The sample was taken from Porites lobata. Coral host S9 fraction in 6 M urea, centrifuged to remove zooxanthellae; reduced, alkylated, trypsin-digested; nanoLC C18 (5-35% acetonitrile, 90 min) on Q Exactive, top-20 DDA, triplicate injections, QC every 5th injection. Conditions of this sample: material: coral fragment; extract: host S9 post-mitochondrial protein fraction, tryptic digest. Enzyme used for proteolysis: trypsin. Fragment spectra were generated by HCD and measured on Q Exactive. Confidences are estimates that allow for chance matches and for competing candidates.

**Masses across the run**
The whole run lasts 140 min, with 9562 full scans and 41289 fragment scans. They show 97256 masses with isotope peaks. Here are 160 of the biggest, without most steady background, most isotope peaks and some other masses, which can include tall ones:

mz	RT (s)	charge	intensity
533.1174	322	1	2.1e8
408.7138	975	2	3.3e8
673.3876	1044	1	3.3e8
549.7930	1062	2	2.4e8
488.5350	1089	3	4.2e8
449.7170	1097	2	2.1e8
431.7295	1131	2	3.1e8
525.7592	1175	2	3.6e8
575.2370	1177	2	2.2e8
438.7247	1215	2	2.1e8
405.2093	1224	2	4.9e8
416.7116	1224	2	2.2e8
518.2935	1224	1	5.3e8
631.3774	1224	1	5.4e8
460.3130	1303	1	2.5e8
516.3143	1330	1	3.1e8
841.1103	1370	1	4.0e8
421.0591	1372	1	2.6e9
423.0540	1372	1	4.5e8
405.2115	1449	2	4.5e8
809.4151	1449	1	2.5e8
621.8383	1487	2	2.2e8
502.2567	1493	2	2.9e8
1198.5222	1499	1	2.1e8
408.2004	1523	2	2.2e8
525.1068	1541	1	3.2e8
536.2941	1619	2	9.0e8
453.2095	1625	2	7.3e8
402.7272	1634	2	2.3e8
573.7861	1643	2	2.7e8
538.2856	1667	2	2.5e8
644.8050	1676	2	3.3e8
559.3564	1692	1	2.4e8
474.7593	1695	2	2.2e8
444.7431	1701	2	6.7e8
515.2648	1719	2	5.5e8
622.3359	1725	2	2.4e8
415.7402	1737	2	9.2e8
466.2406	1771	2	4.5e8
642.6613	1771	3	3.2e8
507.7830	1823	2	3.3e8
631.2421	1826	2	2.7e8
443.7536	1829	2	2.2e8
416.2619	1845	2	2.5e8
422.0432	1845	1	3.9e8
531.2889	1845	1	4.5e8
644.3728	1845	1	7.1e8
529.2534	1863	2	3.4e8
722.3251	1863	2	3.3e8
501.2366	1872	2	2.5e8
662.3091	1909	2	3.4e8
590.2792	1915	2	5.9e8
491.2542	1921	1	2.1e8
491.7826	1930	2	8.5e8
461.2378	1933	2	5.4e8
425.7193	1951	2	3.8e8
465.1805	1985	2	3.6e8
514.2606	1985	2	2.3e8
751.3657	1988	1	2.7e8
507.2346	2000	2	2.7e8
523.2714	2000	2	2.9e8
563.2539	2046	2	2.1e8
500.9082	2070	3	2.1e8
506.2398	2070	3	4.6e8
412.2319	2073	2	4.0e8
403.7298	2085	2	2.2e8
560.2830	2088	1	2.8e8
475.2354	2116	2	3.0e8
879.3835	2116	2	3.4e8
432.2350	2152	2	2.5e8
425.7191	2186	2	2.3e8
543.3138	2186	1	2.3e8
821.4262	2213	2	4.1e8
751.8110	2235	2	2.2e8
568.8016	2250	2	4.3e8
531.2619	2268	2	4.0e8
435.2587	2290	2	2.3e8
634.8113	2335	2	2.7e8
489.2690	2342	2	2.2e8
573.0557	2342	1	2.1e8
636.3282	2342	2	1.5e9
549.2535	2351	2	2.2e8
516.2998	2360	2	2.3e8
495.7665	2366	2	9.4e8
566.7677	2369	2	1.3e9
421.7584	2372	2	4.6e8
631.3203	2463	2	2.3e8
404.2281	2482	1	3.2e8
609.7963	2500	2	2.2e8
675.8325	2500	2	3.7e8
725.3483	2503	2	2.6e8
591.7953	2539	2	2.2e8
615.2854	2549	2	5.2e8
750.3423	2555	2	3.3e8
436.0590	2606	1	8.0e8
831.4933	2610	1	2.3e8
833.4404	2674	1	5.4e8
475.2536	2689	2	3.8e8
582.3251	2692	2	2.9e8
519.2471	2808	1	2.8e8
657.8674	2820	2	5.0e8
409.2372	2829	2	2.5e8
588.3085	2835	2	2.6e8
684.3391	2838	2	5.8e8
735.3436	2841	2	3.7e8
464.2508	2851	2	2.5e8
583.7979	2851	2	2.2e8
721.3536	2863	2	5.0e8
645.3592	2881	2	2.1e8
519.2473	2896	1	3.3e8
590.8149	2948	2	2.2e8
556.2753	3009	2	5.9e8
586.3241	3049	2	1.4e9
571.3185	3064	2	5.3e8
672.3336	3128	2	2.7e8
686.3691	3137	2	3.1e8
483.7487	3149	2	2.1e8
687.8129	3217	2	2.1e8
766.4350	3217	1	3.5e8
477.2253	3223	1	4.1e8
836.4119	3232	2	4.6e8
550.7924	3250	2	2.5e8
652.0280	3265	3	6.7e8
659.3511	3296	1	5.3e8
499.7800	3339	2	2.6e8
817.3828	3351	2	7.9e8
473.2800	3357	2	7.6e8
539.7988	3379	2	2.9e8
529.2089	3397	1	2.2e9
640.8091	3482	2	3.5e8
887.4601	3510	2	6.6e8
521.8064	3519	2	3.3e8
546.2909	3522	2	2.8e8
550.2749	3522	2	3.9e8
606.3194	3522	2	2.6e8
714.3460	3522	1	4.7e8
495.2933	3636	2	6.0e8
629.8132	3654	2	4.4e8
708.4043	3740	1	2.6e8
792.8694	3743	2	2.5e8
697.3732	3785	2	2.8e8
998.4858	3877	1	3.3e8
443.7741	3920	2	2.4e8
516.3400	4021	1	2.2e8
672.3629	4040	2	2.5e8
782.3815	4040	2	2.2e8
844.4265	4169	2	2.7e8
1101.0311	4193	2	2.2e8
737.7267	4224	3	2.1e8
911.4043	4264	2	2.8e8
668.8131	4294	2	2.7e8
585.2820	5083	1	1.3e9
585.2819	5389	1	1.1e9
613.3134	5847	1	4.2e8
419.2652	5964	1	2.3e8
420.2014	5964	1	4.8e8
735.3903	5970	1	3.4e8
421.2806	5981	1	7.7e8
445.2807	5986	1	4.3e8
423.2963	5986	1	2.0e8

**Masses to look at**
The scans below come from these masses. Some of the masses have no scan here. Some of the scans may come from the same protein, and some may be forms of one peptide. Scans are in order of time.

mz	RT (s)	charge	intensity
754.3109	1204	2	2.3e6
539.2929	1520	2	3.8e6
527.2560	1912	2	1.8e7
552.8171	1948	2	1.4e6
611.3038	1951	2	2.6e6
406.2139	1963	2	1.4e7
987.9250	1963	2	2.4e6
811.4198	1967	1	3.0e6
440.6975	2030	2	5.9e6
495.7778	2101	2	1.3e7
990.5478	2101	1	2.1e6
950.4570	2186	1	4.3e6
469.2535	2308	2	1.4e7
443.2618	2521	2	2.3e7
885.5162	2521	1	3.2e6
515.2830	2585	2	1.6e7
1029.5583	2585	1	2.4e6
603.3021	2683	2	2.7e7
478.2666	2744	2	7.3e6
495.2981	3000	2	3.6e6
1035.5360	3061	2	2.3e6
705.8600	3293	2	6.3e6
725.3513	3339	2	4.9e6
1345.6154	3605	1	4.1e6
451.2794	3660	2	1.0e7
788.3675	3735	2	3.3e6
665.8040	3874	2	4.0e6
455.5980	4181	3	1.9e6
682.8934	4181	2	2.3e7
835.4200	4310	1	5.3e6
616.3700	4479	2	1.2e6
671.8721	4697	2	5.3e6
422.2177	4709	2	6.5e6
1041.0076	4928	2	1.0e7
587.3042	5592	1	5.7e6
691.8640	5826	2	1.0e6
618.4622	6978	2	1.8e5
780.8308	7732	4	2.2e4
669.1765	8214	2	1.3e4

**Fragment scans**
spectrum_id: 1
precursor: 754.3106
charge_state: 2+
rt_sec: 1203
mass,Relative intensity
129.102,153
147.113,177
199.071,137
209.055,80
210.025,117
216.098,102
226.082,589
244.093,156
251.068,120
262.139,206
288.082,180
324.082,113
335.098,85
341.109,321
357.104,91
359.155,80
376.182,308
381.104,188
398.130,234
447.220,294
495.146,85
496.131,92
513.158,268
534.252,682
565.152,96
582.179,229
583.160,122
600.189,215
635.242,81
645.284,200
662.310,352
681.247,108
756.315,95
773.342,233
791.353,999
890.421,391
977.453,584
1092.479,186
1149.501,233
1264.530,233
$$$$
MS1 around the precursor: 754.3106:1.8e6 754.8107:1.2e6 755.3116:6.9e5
Rank 1: ENDGDSVEQSANDK
Match confidence: high
Source protein: Fibroin heavy chain-like (PLOB_00024838, A0ABN8MSN1)
Ion assignments:
129.102,y1-H2O
147.113,y1
216.098,a2
226.082,b2-H2O
244.093,b2
262.139,y2
288.082,internal-DGD
341.109,b3-H2O
359.155,y3-NH3
376.182,y3
398.130,b4-H2O
447.220,y4
513.158,b5-H2O
534.252,y5
600.189,b6-H2O
645.284,y6-NH3
662.310,y6
773.342,y7-H2O
791.353,y7
890.421,y8
977.453,y9
1092.479,y10
1149.501,y11
1264.530,y12

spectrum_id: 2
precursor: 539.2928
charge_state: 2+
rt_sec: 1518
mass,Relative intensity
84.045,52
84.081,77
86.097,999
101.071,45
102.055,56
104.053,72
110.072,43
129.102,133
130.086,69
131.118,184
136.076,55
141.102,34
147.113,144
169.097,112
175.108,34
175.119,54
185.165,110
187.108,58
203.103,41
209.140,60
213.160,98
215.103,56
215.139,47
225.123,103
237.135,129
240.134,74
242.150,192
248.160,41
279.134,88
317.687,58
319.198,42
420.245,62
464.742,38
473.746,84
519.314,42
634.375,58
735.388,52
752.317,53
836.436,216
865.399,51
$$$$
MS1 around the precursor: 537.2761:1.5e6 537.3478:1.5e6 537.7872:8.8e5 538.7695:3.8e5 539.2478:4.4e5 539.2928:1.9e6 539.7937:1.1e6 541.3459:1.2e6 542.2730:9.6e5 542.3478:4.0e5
Rank 1: IQTTDVTATK
Match confidence: high
Source protein: RNA helicase (PLOB_00012661, A0ABN8NDA7)
Ion assignments:
84.045,Imm-Q-NH3
84.081,Imm-K-NH3
86.097,Imm-L/I
101.071,Imm-Q
129.102,y1-H2O
130.086,y1-NH3
147.113,y1
175.108,internal-TT-CO
187.108,internal-DV-CO
203.103,internal-TT
215.103,internal-DV
225.123,b2-NH3
242.150,b2
248.160,y2
319.198,y3
420.245,y4
473.746,y9-H2O++
519.314,y5
735.388,y7
836.436,y8

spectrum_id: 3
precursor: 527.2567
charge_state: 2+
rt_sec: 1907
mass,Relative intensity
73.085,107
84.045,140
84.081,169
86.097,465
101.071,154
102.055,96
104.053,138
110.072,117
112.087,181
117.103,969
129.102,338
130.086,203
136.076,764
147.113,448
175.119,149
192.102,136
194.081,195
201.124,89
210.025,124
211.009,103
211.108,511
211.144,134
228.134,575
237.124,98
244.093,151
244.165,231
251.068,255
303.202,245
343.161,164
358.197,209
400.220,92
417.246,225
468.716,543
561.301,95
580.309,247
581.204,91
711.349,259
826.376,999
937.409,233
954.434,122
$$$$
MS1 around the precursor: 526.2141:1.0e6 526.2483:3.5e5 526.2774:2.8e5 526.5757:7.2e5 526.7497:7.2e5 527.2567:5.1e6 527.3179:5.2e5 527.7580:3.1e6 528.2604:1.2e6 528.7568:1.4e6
Rank 1: no confident match

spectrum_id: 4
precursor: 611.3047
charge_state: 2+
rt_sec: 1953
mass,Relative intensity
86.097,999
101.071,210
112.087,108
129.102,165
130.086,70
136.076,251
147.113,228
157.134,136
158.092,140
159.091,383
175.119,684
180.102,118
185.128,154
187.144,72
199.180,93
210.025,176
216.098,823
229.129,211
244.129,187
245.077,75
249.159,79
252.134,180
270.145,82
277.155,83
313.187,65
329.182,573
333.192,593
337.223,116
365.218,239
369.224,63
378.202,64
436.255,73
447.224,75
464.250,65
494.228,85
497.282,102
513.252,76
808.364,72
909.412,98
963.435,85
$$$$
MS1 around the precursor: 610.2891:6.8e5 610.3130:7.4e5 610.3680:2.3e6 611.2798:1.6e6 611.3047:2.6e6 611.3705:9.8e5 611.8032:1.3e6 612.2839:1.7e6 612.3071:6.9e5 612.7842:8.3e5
Rank 1: IAQTWQAM[Oxidation]EK
Match confidence: fairly high
Source protein: NADP-dependent oxidoreductase domain-containing protein (PLOB_00000505, A0ABN8MSU9)
Ion assignments:
86.097,Imm-L/I
101.071,Imm-Q
129.102,y1-H2O
130.086,y1-NH3
147.113,y1
157.134,a2
159.091,Imm-W
185.128,b2
313.187,b3
494.228,y4
808.364,y6
909.412,y7

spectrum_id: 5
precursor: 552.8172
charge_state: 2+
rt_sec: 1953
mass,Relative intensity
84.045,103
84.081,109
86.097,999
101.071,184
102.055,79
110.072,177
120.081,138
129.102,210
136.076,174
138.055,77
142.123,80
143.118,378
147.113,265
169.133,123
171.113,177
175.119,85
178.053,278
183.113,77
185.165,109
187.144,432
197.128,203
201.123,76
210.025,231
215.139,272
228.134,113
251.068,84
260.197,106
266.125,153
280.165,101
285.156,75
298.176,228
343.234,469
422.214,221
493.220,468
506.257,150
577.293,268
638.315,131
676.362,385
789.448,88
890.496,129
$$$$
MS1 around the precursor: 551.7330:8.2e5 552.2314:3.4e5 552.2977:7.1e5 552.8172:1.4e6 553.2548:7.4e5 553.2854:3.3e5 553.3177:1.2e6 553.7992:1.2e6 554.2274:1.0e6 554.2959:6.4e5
Rank 1: LTTIVAGSAGSK
Match confidence: high
Source protein: Purple acid phosphatase (PLOB_00020018, A0ABN8RH58)
Ion assignments:
84.081,Imm-K-NH3
86.097,Imm-L/I
129.102,y1-H2O
143.118,internal-VA-CO
147.113,y1
171.113,internal-VA
187.144,a2
197.128,b2-H2O
215.139,b2
228.134,internal-VAG
298.176,b3-H2O
506.257,y6
577.293,y7
676.362,y8
789.448,y9
890.496,y10

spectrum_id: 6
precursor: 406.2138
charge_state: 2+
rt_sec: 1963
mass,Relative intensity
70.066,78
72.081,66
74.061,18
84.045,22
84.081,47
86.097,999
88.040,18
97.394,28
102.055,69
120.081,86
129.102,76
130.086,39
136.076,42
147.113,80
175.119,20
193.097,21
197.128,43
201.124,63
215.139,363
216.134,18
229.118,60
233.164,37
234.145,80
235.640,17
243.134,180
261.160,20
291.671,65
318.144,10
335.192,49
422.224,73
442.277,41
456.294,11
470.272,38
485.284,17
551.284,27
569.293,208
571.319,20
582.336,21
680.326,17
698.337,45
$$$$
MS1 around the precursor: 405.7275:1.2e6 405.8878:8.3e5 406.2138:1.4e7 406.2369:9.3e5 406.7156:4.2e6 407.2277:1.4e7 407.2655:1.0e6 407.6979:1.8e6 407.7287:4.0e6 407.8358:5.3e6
Rank 1: LEFSTSK
Match confidence: high
Source protein: NADP-dependent oxidoreductase domain-containing protein (PLOB_00000505, A0ABN8MSU9)
Ion assignments:
74.061,Imm-T
84.045,Imm-E-H2O
84.081,Imm-K-NH3
86.097,Imm-L/I
102.055,Imm-E
120.081,Imm-F
129.102,y1-H2O
130.086,y1-NH3
147.113,y1
215.139,a2
216.134,y2-H2O
234.145,y2
243.134,b2
335.192,y3
422.224,y4
551.284,y5-H2O
569.293,y5
680.326,y6-H2O
698.337,y6

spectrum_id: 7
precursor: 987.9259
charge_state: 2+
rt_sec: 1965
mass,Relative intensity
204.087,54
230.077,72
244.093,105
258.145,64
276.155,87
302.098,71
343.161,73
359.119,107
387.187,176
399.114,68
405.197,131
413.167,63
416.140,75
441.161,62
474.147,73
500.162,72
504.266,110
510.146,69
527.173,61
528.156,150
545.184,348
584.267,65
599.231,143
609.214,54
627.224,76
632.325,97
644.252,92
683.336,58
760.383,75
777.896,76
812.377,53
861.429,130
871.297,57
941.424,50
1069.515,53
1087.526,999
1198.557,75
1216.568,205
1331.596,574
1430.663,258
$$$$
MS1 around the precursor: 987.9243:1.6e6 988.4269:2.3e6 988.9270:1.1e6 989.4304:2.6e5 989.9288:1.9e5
Rank 1: ADDNEVDEPETQQVEEK
Match confidence: high
Source protein: Fibroin heavy chain-like (PLOB_00024838, A0ABN8MSN1)
Ion assignments:
230.077,internal-DN
244.093,internal-NE
258.145,y2-H2O
276.155,y2
302.098,b3
343.161,internal-NEV
359.119,internal-DNE
387.187,y3-H2O
399.114,b4-NH3
405.197,y3
416.140,b4
474.147,internal-DDNE
504.266,y4
527.173,b5-H2O
528.156,b5-NH3
545.184,b5
584.267,internal-PETQQ
627.224,b6-NH3
632.325,y5
644.252,b6
683.336,internal-PETQQV
760.383,y6
861.429,y7
871.297,b8-NH3
1069.515,y9-H2O
1087.526,y9
1198.557,y10-H2O
1216.568,y10
1331.596,y11
1430.663,y12

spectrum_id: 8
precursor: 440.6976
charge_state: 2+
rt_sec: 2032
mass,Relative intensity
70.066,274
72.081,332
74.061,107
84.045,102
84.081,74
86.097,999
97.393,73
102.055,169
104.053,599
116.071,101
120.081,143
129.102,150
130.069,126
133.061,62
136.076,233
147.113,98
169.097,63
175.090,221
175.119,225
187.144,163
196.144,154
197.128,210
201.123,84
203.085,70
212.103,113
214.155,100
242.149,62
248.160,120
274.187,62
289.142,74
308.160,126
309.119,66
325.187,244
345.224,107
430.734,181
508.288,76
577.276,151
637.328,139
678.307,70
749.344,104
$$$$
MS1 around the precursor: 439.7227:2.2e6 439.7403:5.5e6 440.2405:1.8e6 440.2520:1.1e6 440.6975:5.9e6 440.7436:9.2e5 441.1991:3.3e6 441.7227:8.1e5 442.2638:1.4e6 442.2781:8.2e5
Rank 1: MADWETK
Match confidence: low
Source protein: Aminotransferase class V domain-containing protein (PLOB_00000158, A0ABN8MRV6), if the peptide is right
Ion assignments:
74.061,Imm-T
84.045,Imm-E-H2O
84.081,Imm-K-NH3
102.055,Imm-E
104.053,Imm-M
129.102,y1-H2O
147.113,y1
175.090,a2
203.085,b2
248.160,y2
678.307,y5
749.344,y6

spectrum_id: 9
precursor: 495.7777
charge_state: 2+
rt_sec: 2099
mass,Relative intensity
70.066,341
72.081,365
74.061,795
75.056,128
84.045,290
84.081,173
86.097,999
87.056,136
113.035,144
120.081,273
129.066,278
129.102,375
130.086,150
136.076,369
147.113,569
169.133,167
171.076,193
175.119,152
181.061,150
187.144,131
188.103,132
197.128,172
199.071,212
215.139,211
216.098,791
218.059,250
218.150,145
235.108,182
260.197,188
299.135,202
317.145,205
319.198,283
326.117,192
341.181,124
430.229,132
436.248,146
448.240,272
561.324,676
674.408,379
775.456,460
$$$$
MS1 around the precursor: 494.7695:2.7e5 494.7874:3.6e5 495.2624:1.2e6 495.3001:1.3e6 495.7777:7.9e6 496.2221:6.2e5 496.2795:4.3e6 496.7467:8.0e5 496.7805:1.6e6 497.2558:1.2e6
Rank 1: TNTLLETAK
Match confidence: high
Source protein: NADP-dependent oxidoreductase domain-containing protein (PLOB_00000505, A0ABN8MSU9)
Ion assignments:
74.061,a1
84.045,Imm-E-H2O
84.081,Imm-K-NH3
86.097,Imm-L/I
87.056,Imm-N
129.102,y1-H2O
130.086,y1-NH3
147.113,y1
187.144,internal-TL-CO
188.103,a2
197.128,internal-TL-H2O
199.071,b2-NH3
215.139,internal-TL
216.098,b2
218.150,y2
299.135,b3-H2O
317.145,b3
319.198,y3
430.229,b4
436.248,y8-H2O++
448.240,y4
561.324,y5
674.408,y6
775.456,y7

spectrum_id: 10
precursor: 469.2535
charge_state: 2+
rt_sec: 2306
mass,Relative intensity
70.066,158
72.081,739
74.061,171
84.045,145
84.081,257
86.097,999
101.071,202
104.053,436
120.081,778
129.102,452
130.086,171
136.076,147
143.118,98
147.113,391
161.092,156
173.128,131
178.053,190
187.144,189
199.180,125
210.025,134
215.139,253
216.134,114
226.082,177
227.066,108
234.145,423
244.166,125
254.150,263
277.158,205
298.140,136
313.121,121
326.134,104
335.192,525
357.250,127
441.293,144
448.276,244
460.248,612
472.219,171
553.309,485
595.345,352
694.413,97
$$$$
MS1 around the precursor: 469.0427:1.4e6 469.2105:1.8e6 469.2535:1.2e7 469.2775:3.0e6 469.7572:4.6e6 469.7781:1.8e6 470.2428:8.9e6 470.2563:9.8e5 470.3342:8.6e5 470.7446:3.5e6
Rank 1: QDVFITSK
Match confidence: high
Source protein: NADP-dependent oxidoreductase domain-containing protein (PLOB_00000505, A0ABN8MSU9)
Ion assignments:
72.081,Imm-V
74.061,Imm-T
84.045,Imm-Q-NH3
84.081,Imm-K-NH3
86.097,Imm-L/I
101.071,a1
120.081,Imm-F
129.102,y1-H2O
130.086,y1-NH3
147.113,y1
187.144,internal-IT-CO
215.139,internal-IT
216.134,y2-H2O
226.082,b2-H2O
227.066,b2-NH3
234.145,y2
326.134,b3-NH3
335.192,y3
448.276,y4
460.248,precursor-H2O++
472.219,b4-H2O
595.345,y5
694.413,y6

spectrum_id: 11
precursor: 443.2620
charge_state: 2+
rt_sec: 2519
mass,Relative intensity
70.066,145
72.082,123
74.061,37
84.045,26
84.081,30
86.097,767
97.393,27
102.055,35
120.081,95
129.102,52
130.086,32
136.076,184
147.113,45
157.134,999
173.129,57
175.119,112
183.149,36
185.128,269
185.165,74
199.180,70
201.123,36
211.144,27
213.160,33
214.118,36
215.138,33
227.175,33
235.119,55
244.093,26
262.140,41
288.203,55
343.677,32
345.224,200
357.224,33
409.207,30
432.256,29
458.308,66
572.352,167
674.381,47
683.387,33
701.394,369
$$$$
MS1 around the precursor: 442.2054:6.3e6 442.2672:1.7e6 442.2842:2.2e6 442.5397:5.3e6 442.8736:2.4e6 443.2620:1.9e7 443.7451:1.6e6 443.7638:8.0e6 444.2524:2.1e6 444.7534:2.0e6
Rank 1: AIENIGIR
Match confidence: high
Source protein: NADP-dependent oxidoreductase domain-containing protein (PLOB_00000505, A0ABN8MSU9)
Ion assignments:
84.045,Imm-E-H2O
86.097,Imm-L/I
102.055,Imm-E
157.134,a2
175.119,y1
185.128,b2
244.093,internal-EN
288.203,y2
345.224,y3
458.308,y4
572.352,y5
683.387,y6-H2O
701.394,y6

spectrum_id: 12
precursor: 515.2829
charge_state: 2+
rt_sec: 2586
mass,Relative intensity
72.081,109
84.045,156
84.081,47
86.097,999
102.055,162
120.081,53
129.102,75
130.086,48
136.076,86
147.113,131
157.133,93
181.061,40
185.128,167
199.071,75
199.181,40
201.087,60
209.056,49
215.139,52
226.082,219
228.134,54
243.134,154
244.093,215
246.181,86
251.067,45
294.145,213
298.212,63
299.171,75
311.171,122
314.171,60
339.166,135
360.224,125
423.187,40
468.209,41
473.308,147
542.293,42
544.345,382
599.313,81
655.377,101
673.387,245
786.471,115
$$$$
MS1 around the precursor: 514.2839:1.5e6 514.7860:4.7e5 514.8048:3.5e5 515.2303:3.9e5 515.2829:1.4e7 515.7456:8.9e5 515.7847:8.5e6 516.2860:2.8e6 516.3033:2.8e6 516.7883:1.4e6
Rank 1: ENLEALNVK
Match confidence: high
Source protein: NADP-dependent oxidoreductase domain-containing protein (PLOB_00000505, A0ABN8MSU9)
Ion assignments:
72.081,Imm-V
84.045,Imm-E-H2O
84.081,Imm-K-NH3
86.097,Imm-L/I
102.055,a1
129.102,y1-H2O
130.086,y1-NH3
147.113,y1
157.133,internal-AL-CO
185.128,internal-AL
201.087,internal-EA
215.139,internal-LE-CO
226.082,b2-H2O
228.134,internal-NL
243.134,internal-LE
244.093,b2
246.181,y2
299.171,internal-ALN
314.171,internal-LEA
339.166,b3-H2O
360.224,y3
468.209,b4-H2O
473.308,y4
544.345,y5
655.377,y6-H2O
673.387,y6
786.471,y7

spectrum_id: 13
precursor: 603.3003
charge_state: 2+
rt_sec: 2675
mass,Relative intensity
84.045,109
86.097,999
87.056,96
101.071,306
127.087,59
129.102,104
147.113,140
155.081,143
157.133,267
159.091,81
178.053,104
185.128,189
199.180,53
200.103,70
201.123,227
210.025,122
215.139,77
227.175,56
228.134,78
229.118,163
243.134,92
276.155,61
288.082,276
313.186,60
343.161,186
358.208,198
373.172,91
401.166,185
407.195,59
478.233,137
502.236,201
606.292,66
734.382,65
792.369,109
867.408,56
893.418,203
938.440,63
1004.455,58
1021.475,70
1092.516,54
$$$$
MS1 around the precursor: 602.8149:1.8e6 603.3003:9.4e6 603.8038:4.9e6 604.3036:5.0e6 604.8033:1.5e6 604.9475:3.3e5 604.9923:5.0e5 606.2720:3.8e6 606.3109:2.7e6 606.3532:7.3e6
Compared with scan 4, the neutral mass is about 16.01 Da lighter. Shared peaks include that scan's b2, b3 and y1. Moved by the same mass: that scan's y6 to 792.369, y7 to 893.418.
Rank 1: IAQTWQAMEK
Match confidence: high
Source protein: NADP-dependent oxidoreductase domain-containing protein (PLOB_00000505, A0ABN8MSU9)
Ion assignments:
84.045,Imm-E-H2O
86.097,Imm-L/I
101.071,Imm-Q
129.102,y1-H2O
147.113,y1
157.133,a2
159.091,Imm-W
185.128,b2
200.103,internal-AQ
276.155,y2
313.186,b3
407.195,y3
478.233,y4
502.236,y8-H2O++
606.292,y5
792.369,y6
893.418,y7
1004.455,y8-NH3
1021.475,y8
1092.516,y9

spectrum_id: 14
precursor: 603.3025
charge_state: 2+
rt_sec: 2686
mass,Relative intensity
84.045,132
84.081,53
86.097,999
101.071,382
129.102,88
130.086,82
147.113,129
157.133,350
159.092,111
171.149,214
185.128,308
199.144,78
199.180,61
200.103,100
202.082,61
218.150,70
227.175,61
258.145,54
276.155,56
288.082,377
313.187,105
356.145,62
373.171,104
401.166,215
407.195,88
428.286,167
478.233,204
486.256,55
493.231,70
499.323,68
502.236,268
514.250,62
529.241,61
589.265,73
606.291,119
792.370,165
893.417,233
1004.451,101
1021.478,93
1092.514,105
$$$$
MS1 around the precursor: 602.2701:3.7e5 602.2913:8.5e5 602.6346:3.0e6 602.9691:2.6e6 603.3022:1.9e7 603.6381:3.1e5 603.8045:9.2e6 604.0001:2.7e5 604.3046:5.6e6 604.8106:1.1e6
The same precursor as scan 13 and at about the same time. The peaks in common include scan 13's y2, y3, y4, y5, y6, y7, y8 and y9.
Rank 1: IAQTWQAMEK
Match confidence: high
Source protein: NADP-dependent oxidoreductase domain-containing protein (PLOB_00000505, A0ABN8MSU9)
Ion assignments:
84.045,Imm-E-H2O
84.081,Imm-K-NH3
86.097,Imm-L/I
101.071,Imm-Q
129.102,y1-H2O
130.086,y1-NH3
147.113,y1
157.133,a2
159.092,Imm-W
185.128,b2
200.103,internal-AQ
258.145,y2-H2O
276.155,y2
313.187,b3
407.195,y3
478.233,y4
502.236,y8-H2O++
589.265,y5-NH3
606.291,y5
792.370,y6
893.417,y7
1004.451,y8-NH3
1021.478,y8
1092.514,y9

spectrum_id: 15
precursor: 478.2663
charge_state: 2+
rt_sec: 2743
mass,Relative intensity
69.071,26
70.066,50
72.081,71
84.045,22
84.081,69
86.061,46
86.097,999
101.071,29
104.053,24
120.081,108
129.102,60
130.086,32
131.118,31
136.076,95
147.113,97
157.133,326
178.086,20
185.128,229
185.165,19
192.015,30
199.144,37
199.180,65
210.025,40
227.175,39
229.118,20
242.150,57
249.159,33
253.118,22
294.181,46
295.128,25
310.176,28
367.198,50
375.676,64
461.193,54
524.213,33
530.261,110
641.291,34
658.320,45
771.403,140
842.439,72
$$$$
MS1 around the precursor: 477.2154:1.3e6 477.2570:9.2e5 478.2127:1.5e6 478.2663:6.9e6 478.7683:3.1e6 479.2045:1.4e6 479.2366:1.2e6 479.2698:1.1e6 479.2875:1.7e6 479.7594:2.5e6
Rank 1: LALQYGYK
Match confidence: high
Source protein: NADP-dependent oxidoreductase domain-containing protein (PLOB_00000505, A0ABN8MSU9)
Ion assignments:
84.045,Imm-Q-NH3
84.081,Imm-K-NH3
86.097,Imm-L/I
101.071,Imm-Q
129.102,y1-H2O
130.086,y1-NH3
136.076,Imm-Y
147.113,y1
157.133,a2
185.128,b2
242.150,internal-LQ
310.176,y2
367.198,y3
530.261,y4
641.291,y5-NH3
658.320,y5
771.403,y6
842.439,y7

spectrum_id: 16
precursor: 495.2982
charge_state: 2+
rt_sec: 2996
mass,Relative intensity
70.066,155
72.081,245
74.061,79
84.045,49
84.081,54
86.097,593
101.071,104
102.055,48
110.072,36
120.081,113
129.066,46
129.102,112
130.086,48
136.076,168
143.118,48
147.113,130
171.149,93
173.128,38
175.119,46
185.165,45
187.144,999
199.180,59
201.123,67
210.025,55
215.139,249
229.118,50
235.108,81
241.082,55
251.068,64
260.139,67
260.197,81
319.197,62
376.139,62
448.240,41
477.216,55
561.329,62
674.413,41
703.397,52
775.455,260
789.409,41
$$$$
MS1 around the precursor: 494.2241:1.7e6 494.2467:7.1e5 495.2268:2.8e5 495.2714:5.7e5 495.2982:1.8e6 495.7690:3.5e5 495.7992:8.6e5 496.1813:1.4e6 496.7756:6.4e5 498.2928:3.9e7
Rank 1: TITLLETAK
Match confidence: high
Source protein: NADP-dependent oxidoreductase domain-containing protein (PLOB_00000505, A0ABN8MSU9)
Ion assignments:
74.061,a1
84.045,Imm-E-H2O
84.081,Imm-K-NH3
86.097,Imm-L/I
102.055,Imm-E
129.102,y1-H2O
130.086,y1-NH3
147.113,y1
187.144,a2
201.123,y2-NH3
215.139,b2
319.197,y3
448.240,y4
561.329,y5
674.413,y6
775.455,y7

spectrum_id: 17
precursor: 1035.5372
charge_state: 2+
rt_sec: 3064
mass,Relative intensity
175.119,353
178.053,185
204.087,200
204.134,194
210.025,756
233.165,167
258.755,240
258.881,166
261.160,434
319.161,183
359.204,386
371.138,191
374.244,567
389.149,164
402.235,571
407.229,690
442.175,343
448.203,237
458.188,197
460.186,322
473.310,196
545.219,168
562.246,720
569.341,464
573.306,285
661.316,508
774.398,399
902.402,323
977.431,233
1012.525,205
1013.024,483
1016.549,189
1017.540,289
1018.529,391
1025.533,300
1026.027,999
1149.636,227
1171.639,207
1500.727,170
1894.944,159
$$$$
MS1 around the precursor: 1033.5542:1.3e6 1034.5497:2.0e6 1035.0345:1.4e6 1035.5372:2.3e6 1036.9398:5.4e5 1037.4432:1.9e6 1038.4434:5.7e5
Rank 1: no peptide assigned

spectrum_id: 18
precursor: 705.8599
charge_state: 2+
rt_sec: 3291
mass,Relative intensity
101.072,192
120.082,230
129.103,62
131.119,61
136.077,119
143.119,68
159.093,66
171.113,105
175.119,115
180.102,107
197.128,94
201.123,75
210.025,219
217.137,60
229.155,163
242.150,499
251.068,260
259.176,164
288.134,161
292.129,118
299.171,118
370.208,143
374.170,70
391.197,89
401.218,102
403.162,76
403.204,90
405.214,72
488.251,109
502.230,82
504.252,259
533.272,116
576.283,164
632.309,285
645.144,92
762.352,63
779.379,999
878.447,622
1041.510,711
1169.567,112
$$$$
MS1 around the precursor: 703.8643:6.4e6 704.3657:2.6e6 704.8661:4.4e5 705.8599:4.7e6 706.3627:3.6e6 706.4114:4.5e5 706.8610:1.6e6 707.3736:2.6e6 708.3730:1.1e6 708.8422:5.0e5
Rank 1: AGLQYVFQTNNR
Match confidence: high
Source protein: Aminotransferase class V domain-containing protein (PLOB_00000158, A0ABN8MRV6)
Ion assignments:
101.072,a2
120.082,Imm-F
136.077,Imm-Y
143.119,internal-GL-CO
171.113,internal-GL
175.119,y1
242.150,b3
292.129,internal-QY
299.171,internal-GLQ
370.208,b4
391.197,internal-QYV
403.204,y3
405.214,internal-LQY
504.252,y4
533.272,b5
576.283,y9-H2O++
632.309,y5
762.352,y6-NH3
779.379,y6
878.447,y7
1041.510,y8
1169.567,y9

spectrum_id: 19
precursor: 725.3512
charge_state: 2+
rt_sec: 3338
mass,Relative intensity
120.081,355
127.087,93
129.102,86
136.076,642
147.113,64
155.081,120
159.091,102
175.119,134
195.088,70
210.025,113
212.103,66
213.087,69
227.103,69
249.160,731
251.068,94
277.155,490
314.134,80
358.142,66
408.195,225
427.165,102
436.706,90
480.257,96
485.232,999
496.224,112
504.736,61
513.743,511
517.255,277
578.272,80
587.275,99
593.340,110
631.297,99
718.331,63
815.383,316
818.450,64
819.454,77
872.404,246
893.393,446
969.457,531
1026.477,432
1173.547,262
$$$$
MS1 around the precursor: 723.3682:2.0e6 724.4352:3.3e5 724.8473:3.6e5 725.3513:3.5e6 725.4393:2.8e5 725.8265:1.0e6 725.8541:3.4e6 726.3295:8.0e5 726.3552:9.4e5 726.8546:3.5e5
Rank 1: YLFGPGPSNPNMR
Match confidence: high
Source protein: Aminotransferase class V domain-containing protein (PLOB_00000158, A0ABN8MRV6)
Ion assignments:
120.081,Imm-F
127.087,internal-GP-CO
136.076,Imm-Y
155.081,internal-GP
175.119,y1
212.103,internal-NP
249.160,a2
277.155,b2
408.195,y7++
436.706,y8++
485.232,y9++
504.736,y10-H2O++
513.743,y10++
517.255,y4
578.272,y11-H2O++
587.275,y11++
631.297,y5
718.331,y6
815.383,y7
872.404,y8
969.457,y9
1026.477,y10
1173.547,y11

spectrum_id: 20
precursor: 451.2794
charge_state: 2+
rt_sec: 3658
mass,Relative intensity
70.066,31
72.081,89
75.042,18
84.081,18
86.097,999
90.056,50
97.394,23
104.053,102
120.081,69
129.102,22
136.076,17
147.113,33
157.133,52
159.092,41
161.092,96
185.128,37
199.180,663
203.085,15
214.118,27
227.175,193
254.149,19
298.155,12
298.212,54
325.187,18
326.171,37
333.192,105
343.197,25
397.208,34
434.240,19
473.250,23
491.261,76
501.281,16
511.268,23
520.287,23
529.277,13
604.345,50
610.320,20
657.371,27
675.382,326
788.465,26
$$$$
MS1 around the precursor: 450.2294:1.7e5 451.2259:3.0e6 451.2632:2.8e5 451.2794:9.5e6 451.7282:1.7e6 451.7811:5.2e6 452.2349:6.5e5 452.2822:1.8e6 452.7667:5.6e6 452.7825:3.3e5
Rank 1: LIALGTWK
Match confidence: high
Source protein: NADP-dependent oxidoreductase domain-containing protein (PLOB_00000505, A0ABN8MSU9)
Ion assignments:
84.081,Imm-K-NH3
86.097,Imm-L/I
129.102,y1-H2O
147.113,y1
157.133,internal-IA-CO
159.092,Imm-W
185.128,internal-IA
199.180,a2
227.175,b2
298.212,b3
333.192,y2
343.197,internal-ALGT
434.240,y3
473.250,y4-H2O
491.261,y4
604.345,y5
657.371,y6-H2O
675.382,y6
788.465,y7

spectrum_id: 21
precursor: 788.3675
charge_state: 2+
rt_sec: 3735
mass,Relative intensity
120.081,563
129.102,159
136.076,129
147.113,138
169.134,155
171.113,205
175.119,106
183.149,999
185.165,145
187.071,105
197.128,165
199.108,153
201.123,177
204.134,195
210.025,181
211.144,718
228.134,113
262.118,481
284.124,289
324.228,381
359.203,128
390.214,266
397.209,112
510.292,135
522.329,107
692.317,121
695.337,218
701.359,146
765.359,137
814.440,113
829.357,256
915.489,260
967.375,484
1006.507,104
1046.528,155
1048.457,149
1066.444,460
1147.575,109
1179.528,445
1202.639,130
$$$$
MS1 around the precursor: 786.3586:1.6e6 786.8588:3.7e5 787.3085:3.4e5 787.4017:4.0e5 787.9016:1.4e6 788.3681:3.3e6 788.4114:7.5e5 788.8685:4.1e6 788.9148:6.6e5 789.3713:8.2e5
Rank 1: GEPILVC[Carbamidomethyl]DNGMWGK
Match confidence: high
Source protein: Aminotransferase class V domain-containing protein (PLOB_00000158, A0ABN8MRV6)
Ion assignments:
129.102,y1-H2O
147.113,y1
187.071,b2
204.134,y2
284.124,b3
324.228,internal-PIL
390.214,y3
397.209,b4
510.292,b5
692.317,y6
695.337,y12++
967.375,y8
1066.444,y9
1179.528,y10

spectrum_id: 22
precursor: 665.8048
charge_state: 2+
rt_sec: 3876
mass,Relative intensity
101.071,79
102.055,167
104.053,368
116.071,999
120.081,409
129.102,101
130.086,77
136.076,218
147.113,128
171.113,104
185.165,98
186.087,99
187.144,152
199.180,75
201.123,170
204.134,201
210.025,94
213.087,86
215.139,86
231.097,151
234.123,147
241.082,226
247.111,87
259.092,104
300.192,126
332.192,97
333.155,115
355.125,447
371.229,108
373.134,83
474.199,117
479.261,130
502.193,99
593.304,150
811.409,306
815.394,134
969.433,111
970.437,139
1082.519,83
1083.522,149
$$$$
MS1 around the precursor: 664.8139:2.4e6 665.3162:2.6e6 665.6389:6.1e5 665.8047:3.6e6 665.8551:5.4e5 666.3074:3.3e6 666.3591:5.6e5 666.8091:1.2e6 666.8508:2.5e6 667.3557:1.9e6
Rank 1: EENFFANFQGK
Match confidence: high
Source protein: EF-hand domain-containing protein (PLOB_00008524, A0ABN8N9R8)
Ion assignments:
101.071,Imm-Q
102.055,a1
120.081,Imm-F
129.102,y1-H2O
130.086,y1-NH3
147.113,y1
186.087,internal-AN
204.134,y2
231.097,a2
241.082,b2-H2O
259.092,b2
332.192,y3
333.155,internal-FAN
355.125,b3-H2O
373.134,b3
479.261,y4
502.193,b4-H2O
593.304,y5
811.409,y7

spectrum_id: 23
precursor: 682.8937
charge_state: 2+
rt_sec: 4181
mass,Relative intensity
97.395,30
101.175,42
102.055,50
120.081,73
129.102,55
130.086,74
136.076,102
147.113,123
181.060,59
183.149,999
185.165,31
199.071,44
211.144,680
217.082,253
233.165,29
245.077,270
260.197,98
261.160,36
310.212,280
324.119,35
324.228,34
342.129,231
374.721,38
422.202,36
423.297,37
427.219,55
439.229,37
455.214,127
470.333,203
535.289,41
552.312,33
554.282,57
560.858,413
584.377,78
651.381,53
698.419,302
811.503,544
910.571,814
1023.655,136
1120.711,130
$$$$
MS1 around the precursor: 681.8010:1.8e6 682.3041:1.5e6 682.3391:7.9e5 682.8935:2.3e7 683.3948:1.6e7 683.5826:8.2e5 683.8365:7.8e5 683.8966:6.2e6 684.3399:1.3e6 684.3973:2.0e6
Rank 1: DEPIVLNNPLLK
Match confidence: high
Source protein: NADP-dependent oxidoreductase domain-containing protein (PLOB_00000505, A0ABN8MSU9)
Ion assignments:
102.055,Imm-E
129.102,y1-H2O
130.086,y1-NH3
147.113,y1
183.149,internal-PI-CO
211.144,internal-PI
217.082,a2
245.077,b2
260.197,y2
310.212,internal-PIV
324.119,b3-H2O
324.228,internal-PLL
342.129,b3
423.297,internal-PIVL
427.219,a4
439.229,internal-LNNP
455.214,b4
470.333,y4
554.282,b5
560.858,y10++
584.377,y5
651.381,internal-PIVLNN
698.419,y6
811.503,y7
910.571,y8
1023.655,y9
1120.711,y10

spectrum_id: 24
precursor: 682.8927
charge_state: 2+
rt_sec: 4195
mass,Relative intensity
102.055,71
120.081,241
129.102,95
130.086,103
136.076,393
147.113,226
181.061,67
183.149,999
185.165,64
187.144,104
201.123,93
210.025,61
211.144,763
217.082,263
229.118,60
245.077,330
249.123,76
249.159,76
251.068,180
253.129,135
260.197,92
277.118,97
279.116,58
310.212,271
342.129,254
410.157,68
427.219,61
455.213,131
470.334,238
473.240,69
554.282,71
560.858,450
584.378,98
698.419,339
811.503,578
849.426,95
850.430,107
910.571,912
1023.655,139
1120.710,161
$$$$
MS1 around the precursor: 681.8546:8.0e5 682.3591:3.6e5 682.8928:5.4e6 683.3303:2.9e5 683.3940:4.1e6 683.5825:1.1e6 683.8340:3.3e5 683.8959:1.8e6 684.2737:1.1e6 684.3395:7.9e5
Same precursor as scan 23 and at about the same time. Recurring here: scan 23's y4, y5, y6, y7, y8, y9, y10 and y10++.
Rank 1: DEPIVLNNPLLK
Match confidence: high
Source protein: NADP-dependent oxidoreductase domain-containing protein (PLOB_00000505, A0ABN8MSU9)
Ion assignments:
102.055,Imm-E
129.102,y1-H2O
130.086,y1-NH3
147.113,y1
183.149,internal-PI-CO
211.144,internal-PI
217.082,a2
245.077,b2
260.197,y2
310.212,internal-PIV
342.129,b3
427.219,a4
455.213,b4
470.334,y4
554.282,b5
560.858,y10++
584.378,y5
698.419,y6
811.503,y7
910.571,y8
1023.655,y9
1120.710,y10

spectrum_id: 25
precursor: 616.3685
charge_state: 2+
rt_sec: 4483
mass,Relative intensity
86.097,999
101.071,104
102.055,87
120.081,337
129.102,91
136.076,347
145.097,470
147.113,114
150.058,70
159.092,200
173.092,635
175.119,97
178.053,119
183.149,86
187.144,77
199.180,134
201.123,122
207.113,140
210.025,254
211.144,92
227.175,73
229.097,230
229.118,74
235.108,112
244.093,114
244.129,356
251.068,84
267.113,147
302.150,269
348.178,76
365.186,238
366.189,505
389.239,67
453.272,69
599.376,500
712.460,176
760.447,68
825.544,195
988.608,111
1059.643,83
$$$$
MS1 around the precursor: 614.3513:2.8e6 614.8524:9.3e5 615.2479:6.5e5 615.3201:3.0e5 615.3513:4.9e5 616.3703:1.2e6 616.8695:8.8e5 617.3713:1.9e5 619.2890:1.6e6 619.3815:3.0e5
Rank 1: TAAYLIPLLEK
Match confidence: high
Source protein: RNA helicase (PLOB_00012661, A0ABN8NDA7)
Ion assignments:
86.097,Imm-L/I
102.055,Imm-E
129.102,y1-H2O
136.076,Imm-Y
145.097,a2
147.113,y1
173.092,b2
183.149,internal-IP-CO
199.180,internal-LI-CO
207.113,internal-AY-CO
211.144,internal-IP
227.175,internal-LI
235.108,internal-AY
244.129,b3
389.239,y3
453.272,internal-PLLE
599.376,y5
712.460,y6
825.544,y7
988.608,y8
1059.643,y9

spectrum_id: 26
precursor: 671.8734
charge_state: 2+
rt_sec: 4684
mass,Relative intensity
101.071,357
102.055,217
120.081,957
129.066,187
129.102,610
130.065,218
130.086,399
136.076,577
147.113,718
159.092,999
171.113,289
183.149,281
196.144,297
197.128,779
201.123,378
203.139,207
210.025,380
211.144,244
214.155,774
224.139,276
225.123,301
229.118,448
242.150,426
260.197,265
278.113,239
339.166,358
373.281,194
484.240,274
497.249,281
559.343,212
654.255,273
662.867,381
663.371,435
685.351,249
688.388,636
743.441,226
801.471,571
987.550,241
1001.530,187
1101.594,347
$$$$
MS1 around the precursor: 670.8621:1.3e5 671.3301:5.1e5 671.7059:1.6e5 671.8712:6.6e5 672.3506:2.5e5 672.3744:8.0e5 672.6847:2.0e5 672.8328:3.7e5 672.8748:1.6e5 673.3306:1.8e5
Rank 1: QLNWLEADLIK
Match confidence: high
Source protein: Purple acid phosphatase (PLOB_00020018, A0ABN8RH58)
Ion assignments:
101.071,a1
102.055,Imm-E
129.102,y1-H2O
130.086,y1-NH3
147.113,y1
159.092,Imm-W
201.123,internal-DL-CO
214.155,a2
224.139,b2-H2O
225.123,b2-NH3
229.118,internal-DL
242.150,b2
260.197,y2
339.166,b3-NH3
373.281,y3
559.343,y5
662.867,precursor-H2O++
663.371,precursor-H2O++ isotope
688.388,y6
801.471,y7
987.550,y8
1101.594,y9

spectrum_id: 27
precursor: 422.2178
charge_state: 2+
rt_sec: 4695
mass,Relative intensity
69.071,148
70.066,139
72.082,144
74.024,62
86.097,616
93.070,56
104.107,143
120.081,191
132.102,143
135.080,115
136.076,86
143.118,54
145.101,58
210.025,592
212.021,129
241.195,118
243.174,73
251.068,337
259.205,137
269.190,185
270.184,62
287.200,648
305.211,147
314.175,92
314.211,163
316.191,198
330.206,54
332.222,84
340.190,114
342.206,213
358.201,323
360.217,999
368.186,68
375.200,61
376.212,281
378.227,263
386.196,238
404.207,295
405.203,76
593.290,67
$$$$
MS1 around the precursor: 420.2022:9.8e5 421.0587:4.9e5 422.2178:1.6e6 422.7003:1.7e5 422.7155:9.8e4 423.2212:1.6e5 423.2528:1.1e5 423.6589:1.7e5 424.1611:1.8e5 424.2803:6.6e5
Rank 1: no peptide assigned

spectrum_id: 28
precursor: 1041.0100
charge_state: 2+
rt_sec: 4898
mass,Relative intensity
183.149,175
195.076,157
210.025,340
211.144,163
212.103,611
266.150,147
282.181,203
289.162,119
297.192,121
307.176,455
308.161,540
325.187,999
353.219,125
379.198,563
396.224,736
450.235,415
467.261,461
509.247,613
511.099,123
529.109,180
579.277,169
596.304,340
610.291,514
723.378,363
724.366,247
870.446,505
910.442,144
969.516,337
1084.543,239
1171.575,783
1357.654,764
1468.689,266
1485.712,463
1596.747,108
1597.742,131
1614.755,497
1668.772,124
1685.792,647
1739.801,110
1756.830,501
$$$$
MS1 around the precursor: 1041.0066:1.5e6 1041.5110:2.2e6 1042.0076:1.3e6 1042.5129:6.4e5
Rank 1: none found

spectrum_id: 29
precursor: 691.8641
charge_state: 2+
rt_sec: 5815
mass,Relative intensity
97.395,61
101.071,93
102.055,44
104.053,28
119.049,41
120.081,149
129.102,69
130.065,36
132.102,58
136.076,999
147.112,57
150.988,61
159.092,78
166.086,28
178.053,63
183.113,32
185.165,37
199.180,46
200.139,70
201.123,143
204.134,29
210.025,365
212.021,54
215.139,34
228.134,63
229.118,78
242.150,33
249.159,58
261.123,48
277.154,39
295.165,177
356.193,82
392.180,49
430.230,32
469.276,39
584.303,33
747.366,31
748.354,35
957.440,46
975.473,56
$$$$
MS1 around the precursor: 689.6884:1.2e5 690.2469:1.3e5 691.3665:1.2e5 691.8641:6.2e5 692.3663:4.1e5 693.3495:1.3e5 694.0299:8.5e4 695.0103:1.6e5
Rank 1: NLQLDYLDLYL
Match confidence: high
Source protein: NADP-dependent oxidoreductase domain-containing protein (PLOB_00000505, A0ABN8MSU9)
Ion assignments:
101.071,Imm-Q
132.102,y1
136.076,Imm-Y
200.139,a2
201.123,internal-LD-CO
228.134,b2
229.118,internal-LD
242.150,internal-LQ
277.154,y2-H2O
295.165,y2
356.193,b3
392.180,internal-LDY
469.276,b4
584.303,b5
747.366,b6
975.473,b8

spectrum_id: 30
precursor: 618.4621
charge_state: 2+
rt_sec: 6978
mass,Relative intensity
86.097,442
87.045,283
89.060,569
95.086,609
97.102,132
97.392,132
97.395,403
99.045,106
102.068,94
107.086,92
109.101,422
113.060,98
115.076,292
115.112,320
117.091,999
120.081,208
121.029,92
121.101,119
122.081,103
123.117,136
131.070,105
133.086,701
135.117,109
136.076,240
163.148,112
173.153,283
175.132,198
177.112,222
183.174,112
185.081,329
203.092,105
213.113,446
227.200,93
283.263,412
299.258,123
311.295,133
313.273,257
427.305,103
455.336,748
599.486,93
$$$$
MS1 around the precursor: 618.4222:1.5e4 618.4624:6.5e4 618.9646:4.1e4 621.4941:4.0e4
Rank 1: unassigned

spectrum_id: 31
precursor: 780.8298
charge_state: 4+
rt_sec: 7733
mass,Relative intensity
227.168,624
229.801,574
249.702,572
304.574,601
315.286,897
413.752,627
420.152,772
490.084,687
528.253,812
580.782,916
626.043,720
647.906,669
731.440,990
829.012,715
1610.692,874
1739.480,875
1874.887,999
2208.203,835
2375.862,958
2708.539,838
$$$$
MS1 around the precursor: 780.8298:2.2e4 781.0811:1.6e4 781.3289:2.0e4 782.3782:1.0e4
Rank 1: unassigned

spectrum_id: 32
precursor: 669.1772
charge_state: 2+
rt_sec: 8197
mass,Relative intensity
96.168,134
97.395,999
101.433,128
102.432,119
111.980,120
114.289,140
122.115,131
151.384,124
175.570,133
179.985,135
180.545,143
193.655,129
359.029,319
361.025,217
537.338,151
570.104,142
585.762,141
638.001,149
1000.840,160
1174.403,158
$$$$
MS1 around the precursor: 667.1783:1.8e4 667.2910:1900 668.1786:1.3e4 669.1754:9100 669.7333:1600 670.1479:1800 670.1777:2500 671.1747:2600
Rank 1: unknown

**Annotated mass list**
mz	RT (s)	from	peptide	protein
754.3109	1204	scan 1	ENDGDSVEQSANDK	Fibroin heavy chain-like (A0ABN8MSN1)
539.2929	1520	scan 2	IQTTDVTATK	RNA helicase (A0ABN8NDA7)
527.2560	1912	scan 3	no label	-
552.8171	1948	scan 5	LTTIVAGSAGSK	Purple acid phosphatase (A0ABN8RH58)
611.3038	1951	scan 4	IAQTWQAM[Oxidation]EK	NADP-dependent oxidoreductase domain-containing protein (A0ABN8MSU9)
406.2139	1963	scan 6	LEFSTSK	NADP-dependent oxidoreductase domain-containing protein (A0ABN8MSU9)
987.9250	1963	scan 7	ADDNEVDEPETQQVEEK	Fibroin heavy chain-like (A0ABN8MSN1)
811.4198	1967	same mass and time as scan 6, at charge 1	LEFSTSK	NADP-dependent oxidoreductase domain-containing protein (A0ABN8MSU9)
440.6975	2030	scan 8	MADWETK (uncertain)	Aminotransferase class V domain-containing protein (A0ABN8MRV6), if the peptide is right
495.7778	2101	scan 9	TNTLLETAK	NADP-dependent oxidoreductase domain-containing protein (A0ABN8MSU9)
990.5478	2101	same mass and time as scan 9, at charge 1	TNTLLETAK	NADP-dependent oxidoreductase domain-containing protein (A0ABN8MSU9)
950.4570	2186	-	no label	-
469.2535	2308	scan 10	QDVFITSK	NADP-dependent oxidoreductase domain-containing protein (A0ABN8MSU9)
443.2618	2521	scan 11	AIENIGIR	NADP-dependent oxidoreductase domain-containing protein (A0ABN8MSU9)
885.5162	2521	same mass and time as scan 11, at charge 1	AIENIGIR	NADP-dependent oxidoreductase domain-containing protein (A0ABN8MSU9)
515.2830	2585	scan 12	ENLEALNVK	NADP-dependent oxidoreductase domain-containing protein (A0ABN8MSU9)
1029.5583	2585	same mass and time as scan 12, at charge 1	ENLEALNVK	NADP-dependent oxidoreductase domain-containing protein (A0ABN8MSU9)
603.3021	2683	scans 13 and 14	IAQTWQAMEK	NADP-dependent oxidoreductase domain-containing protein (A0ABN8MSU9)
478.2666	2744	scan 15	LALQYGYK	NADP-dependent oxidoreductase domain-containing protein (A0ABN8MSU9)
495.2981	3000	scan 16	TITLLETAK	NADP-dependent oxidoreductase domain-containing protein (A0ABN8MSU9)
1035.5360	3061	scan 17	no label	-
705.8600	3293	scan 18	AGLQYVFQTNNR	Aminotransferase class V domain-containing protein (A0ABN8MRV6)
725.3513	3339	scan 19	YLFGPGPSNPNMR	Aminotransferase class V domain-containing protein (A0ABN8MRV6)
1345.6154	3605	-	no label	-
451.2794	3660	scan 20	LIALGTWK	NADP-dependent oxidoreductase domain-containing protein (A0ABN8MSU9)
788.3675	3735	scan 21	GEPILVC[Carbamidomethyl]DNGMWGK	Aminotransferase class V domain-containing protein (A0ABN8MRV6)
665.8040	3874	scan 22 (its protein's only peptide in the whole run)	EENFFANFQGK	EF-hand domain-containing protein (A0ABN8N9R8) (rests on one peptide)
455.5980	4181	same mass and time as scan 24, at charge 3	DEPIVLNNPLLK	NADP-dependent oxidoreductase domain-containing protein (A0ABN8MSU9)
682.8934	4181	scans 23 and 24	DEPIVLNNPLLK	NADP-dependent oxidoreductase domain-containing protein (A0ABN8MSU9)
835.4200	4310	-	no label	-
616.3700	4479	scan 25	TAAYLIPLLEK	RNA helicase (A0ABN8NDA7)
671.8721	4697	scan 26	QLNWLEADLIK	Purple acid phosphatase (A0ABN8RH58)
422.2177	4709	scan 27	no label	-
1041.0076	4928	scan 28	no label	-
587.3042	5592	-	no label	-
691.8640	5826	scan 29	NLQLDYLDLYL	NADP-dependent oxidoreductase domain-containing protein (A0ABN8MSU9)
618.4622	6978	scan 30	no label	-
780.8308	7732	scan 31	no label	-
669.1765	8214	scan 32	no label	-

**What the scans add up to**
- Scans 1 and 7: 2 peptides of Fibroin heavy chain-like (PLOB_00024838, A0ABN8MSN1). These scans cover residues 72-102 of its 1309 residues.
- Scans 2 and 25: 2 peptides of RNA helicase (PLOB_00012661, A0ABN8NDA7). These scans cover residues 37-46 and 99-109 of its 432 residues.
- Scans 4, 6, 9, 10, 11, 12, 13, 14, 15, 16, 20, 23, 24 and 29: 11 peptides of NADP-dependent oxidoreductase domain-containing protein (PLOB_00000505, A0ABN8MSU9). These scans cover residues 18-25, 37-44, 74-81, 102-112, 141-150, 170-178, 198-204, 225-236, 273-281, 289-296 and 507-515 of its 657 residues.
- Scans 5 and 26: 2 peptides of Purple acid phosphatase (PLOB_00020018, A0ABN8RH58). These scans cover residues 257-267 and 343-354 of its 439 residues.
- Scans 18, 19 and 21: 3 peptides of Aminotransferase class V domain-containing protein (PLOB_00000158, A0ABN8MRV6). These scans cover residues 872-884, 910-921 and 945-958 of its 1245 residues. Scan 8 may belong here too.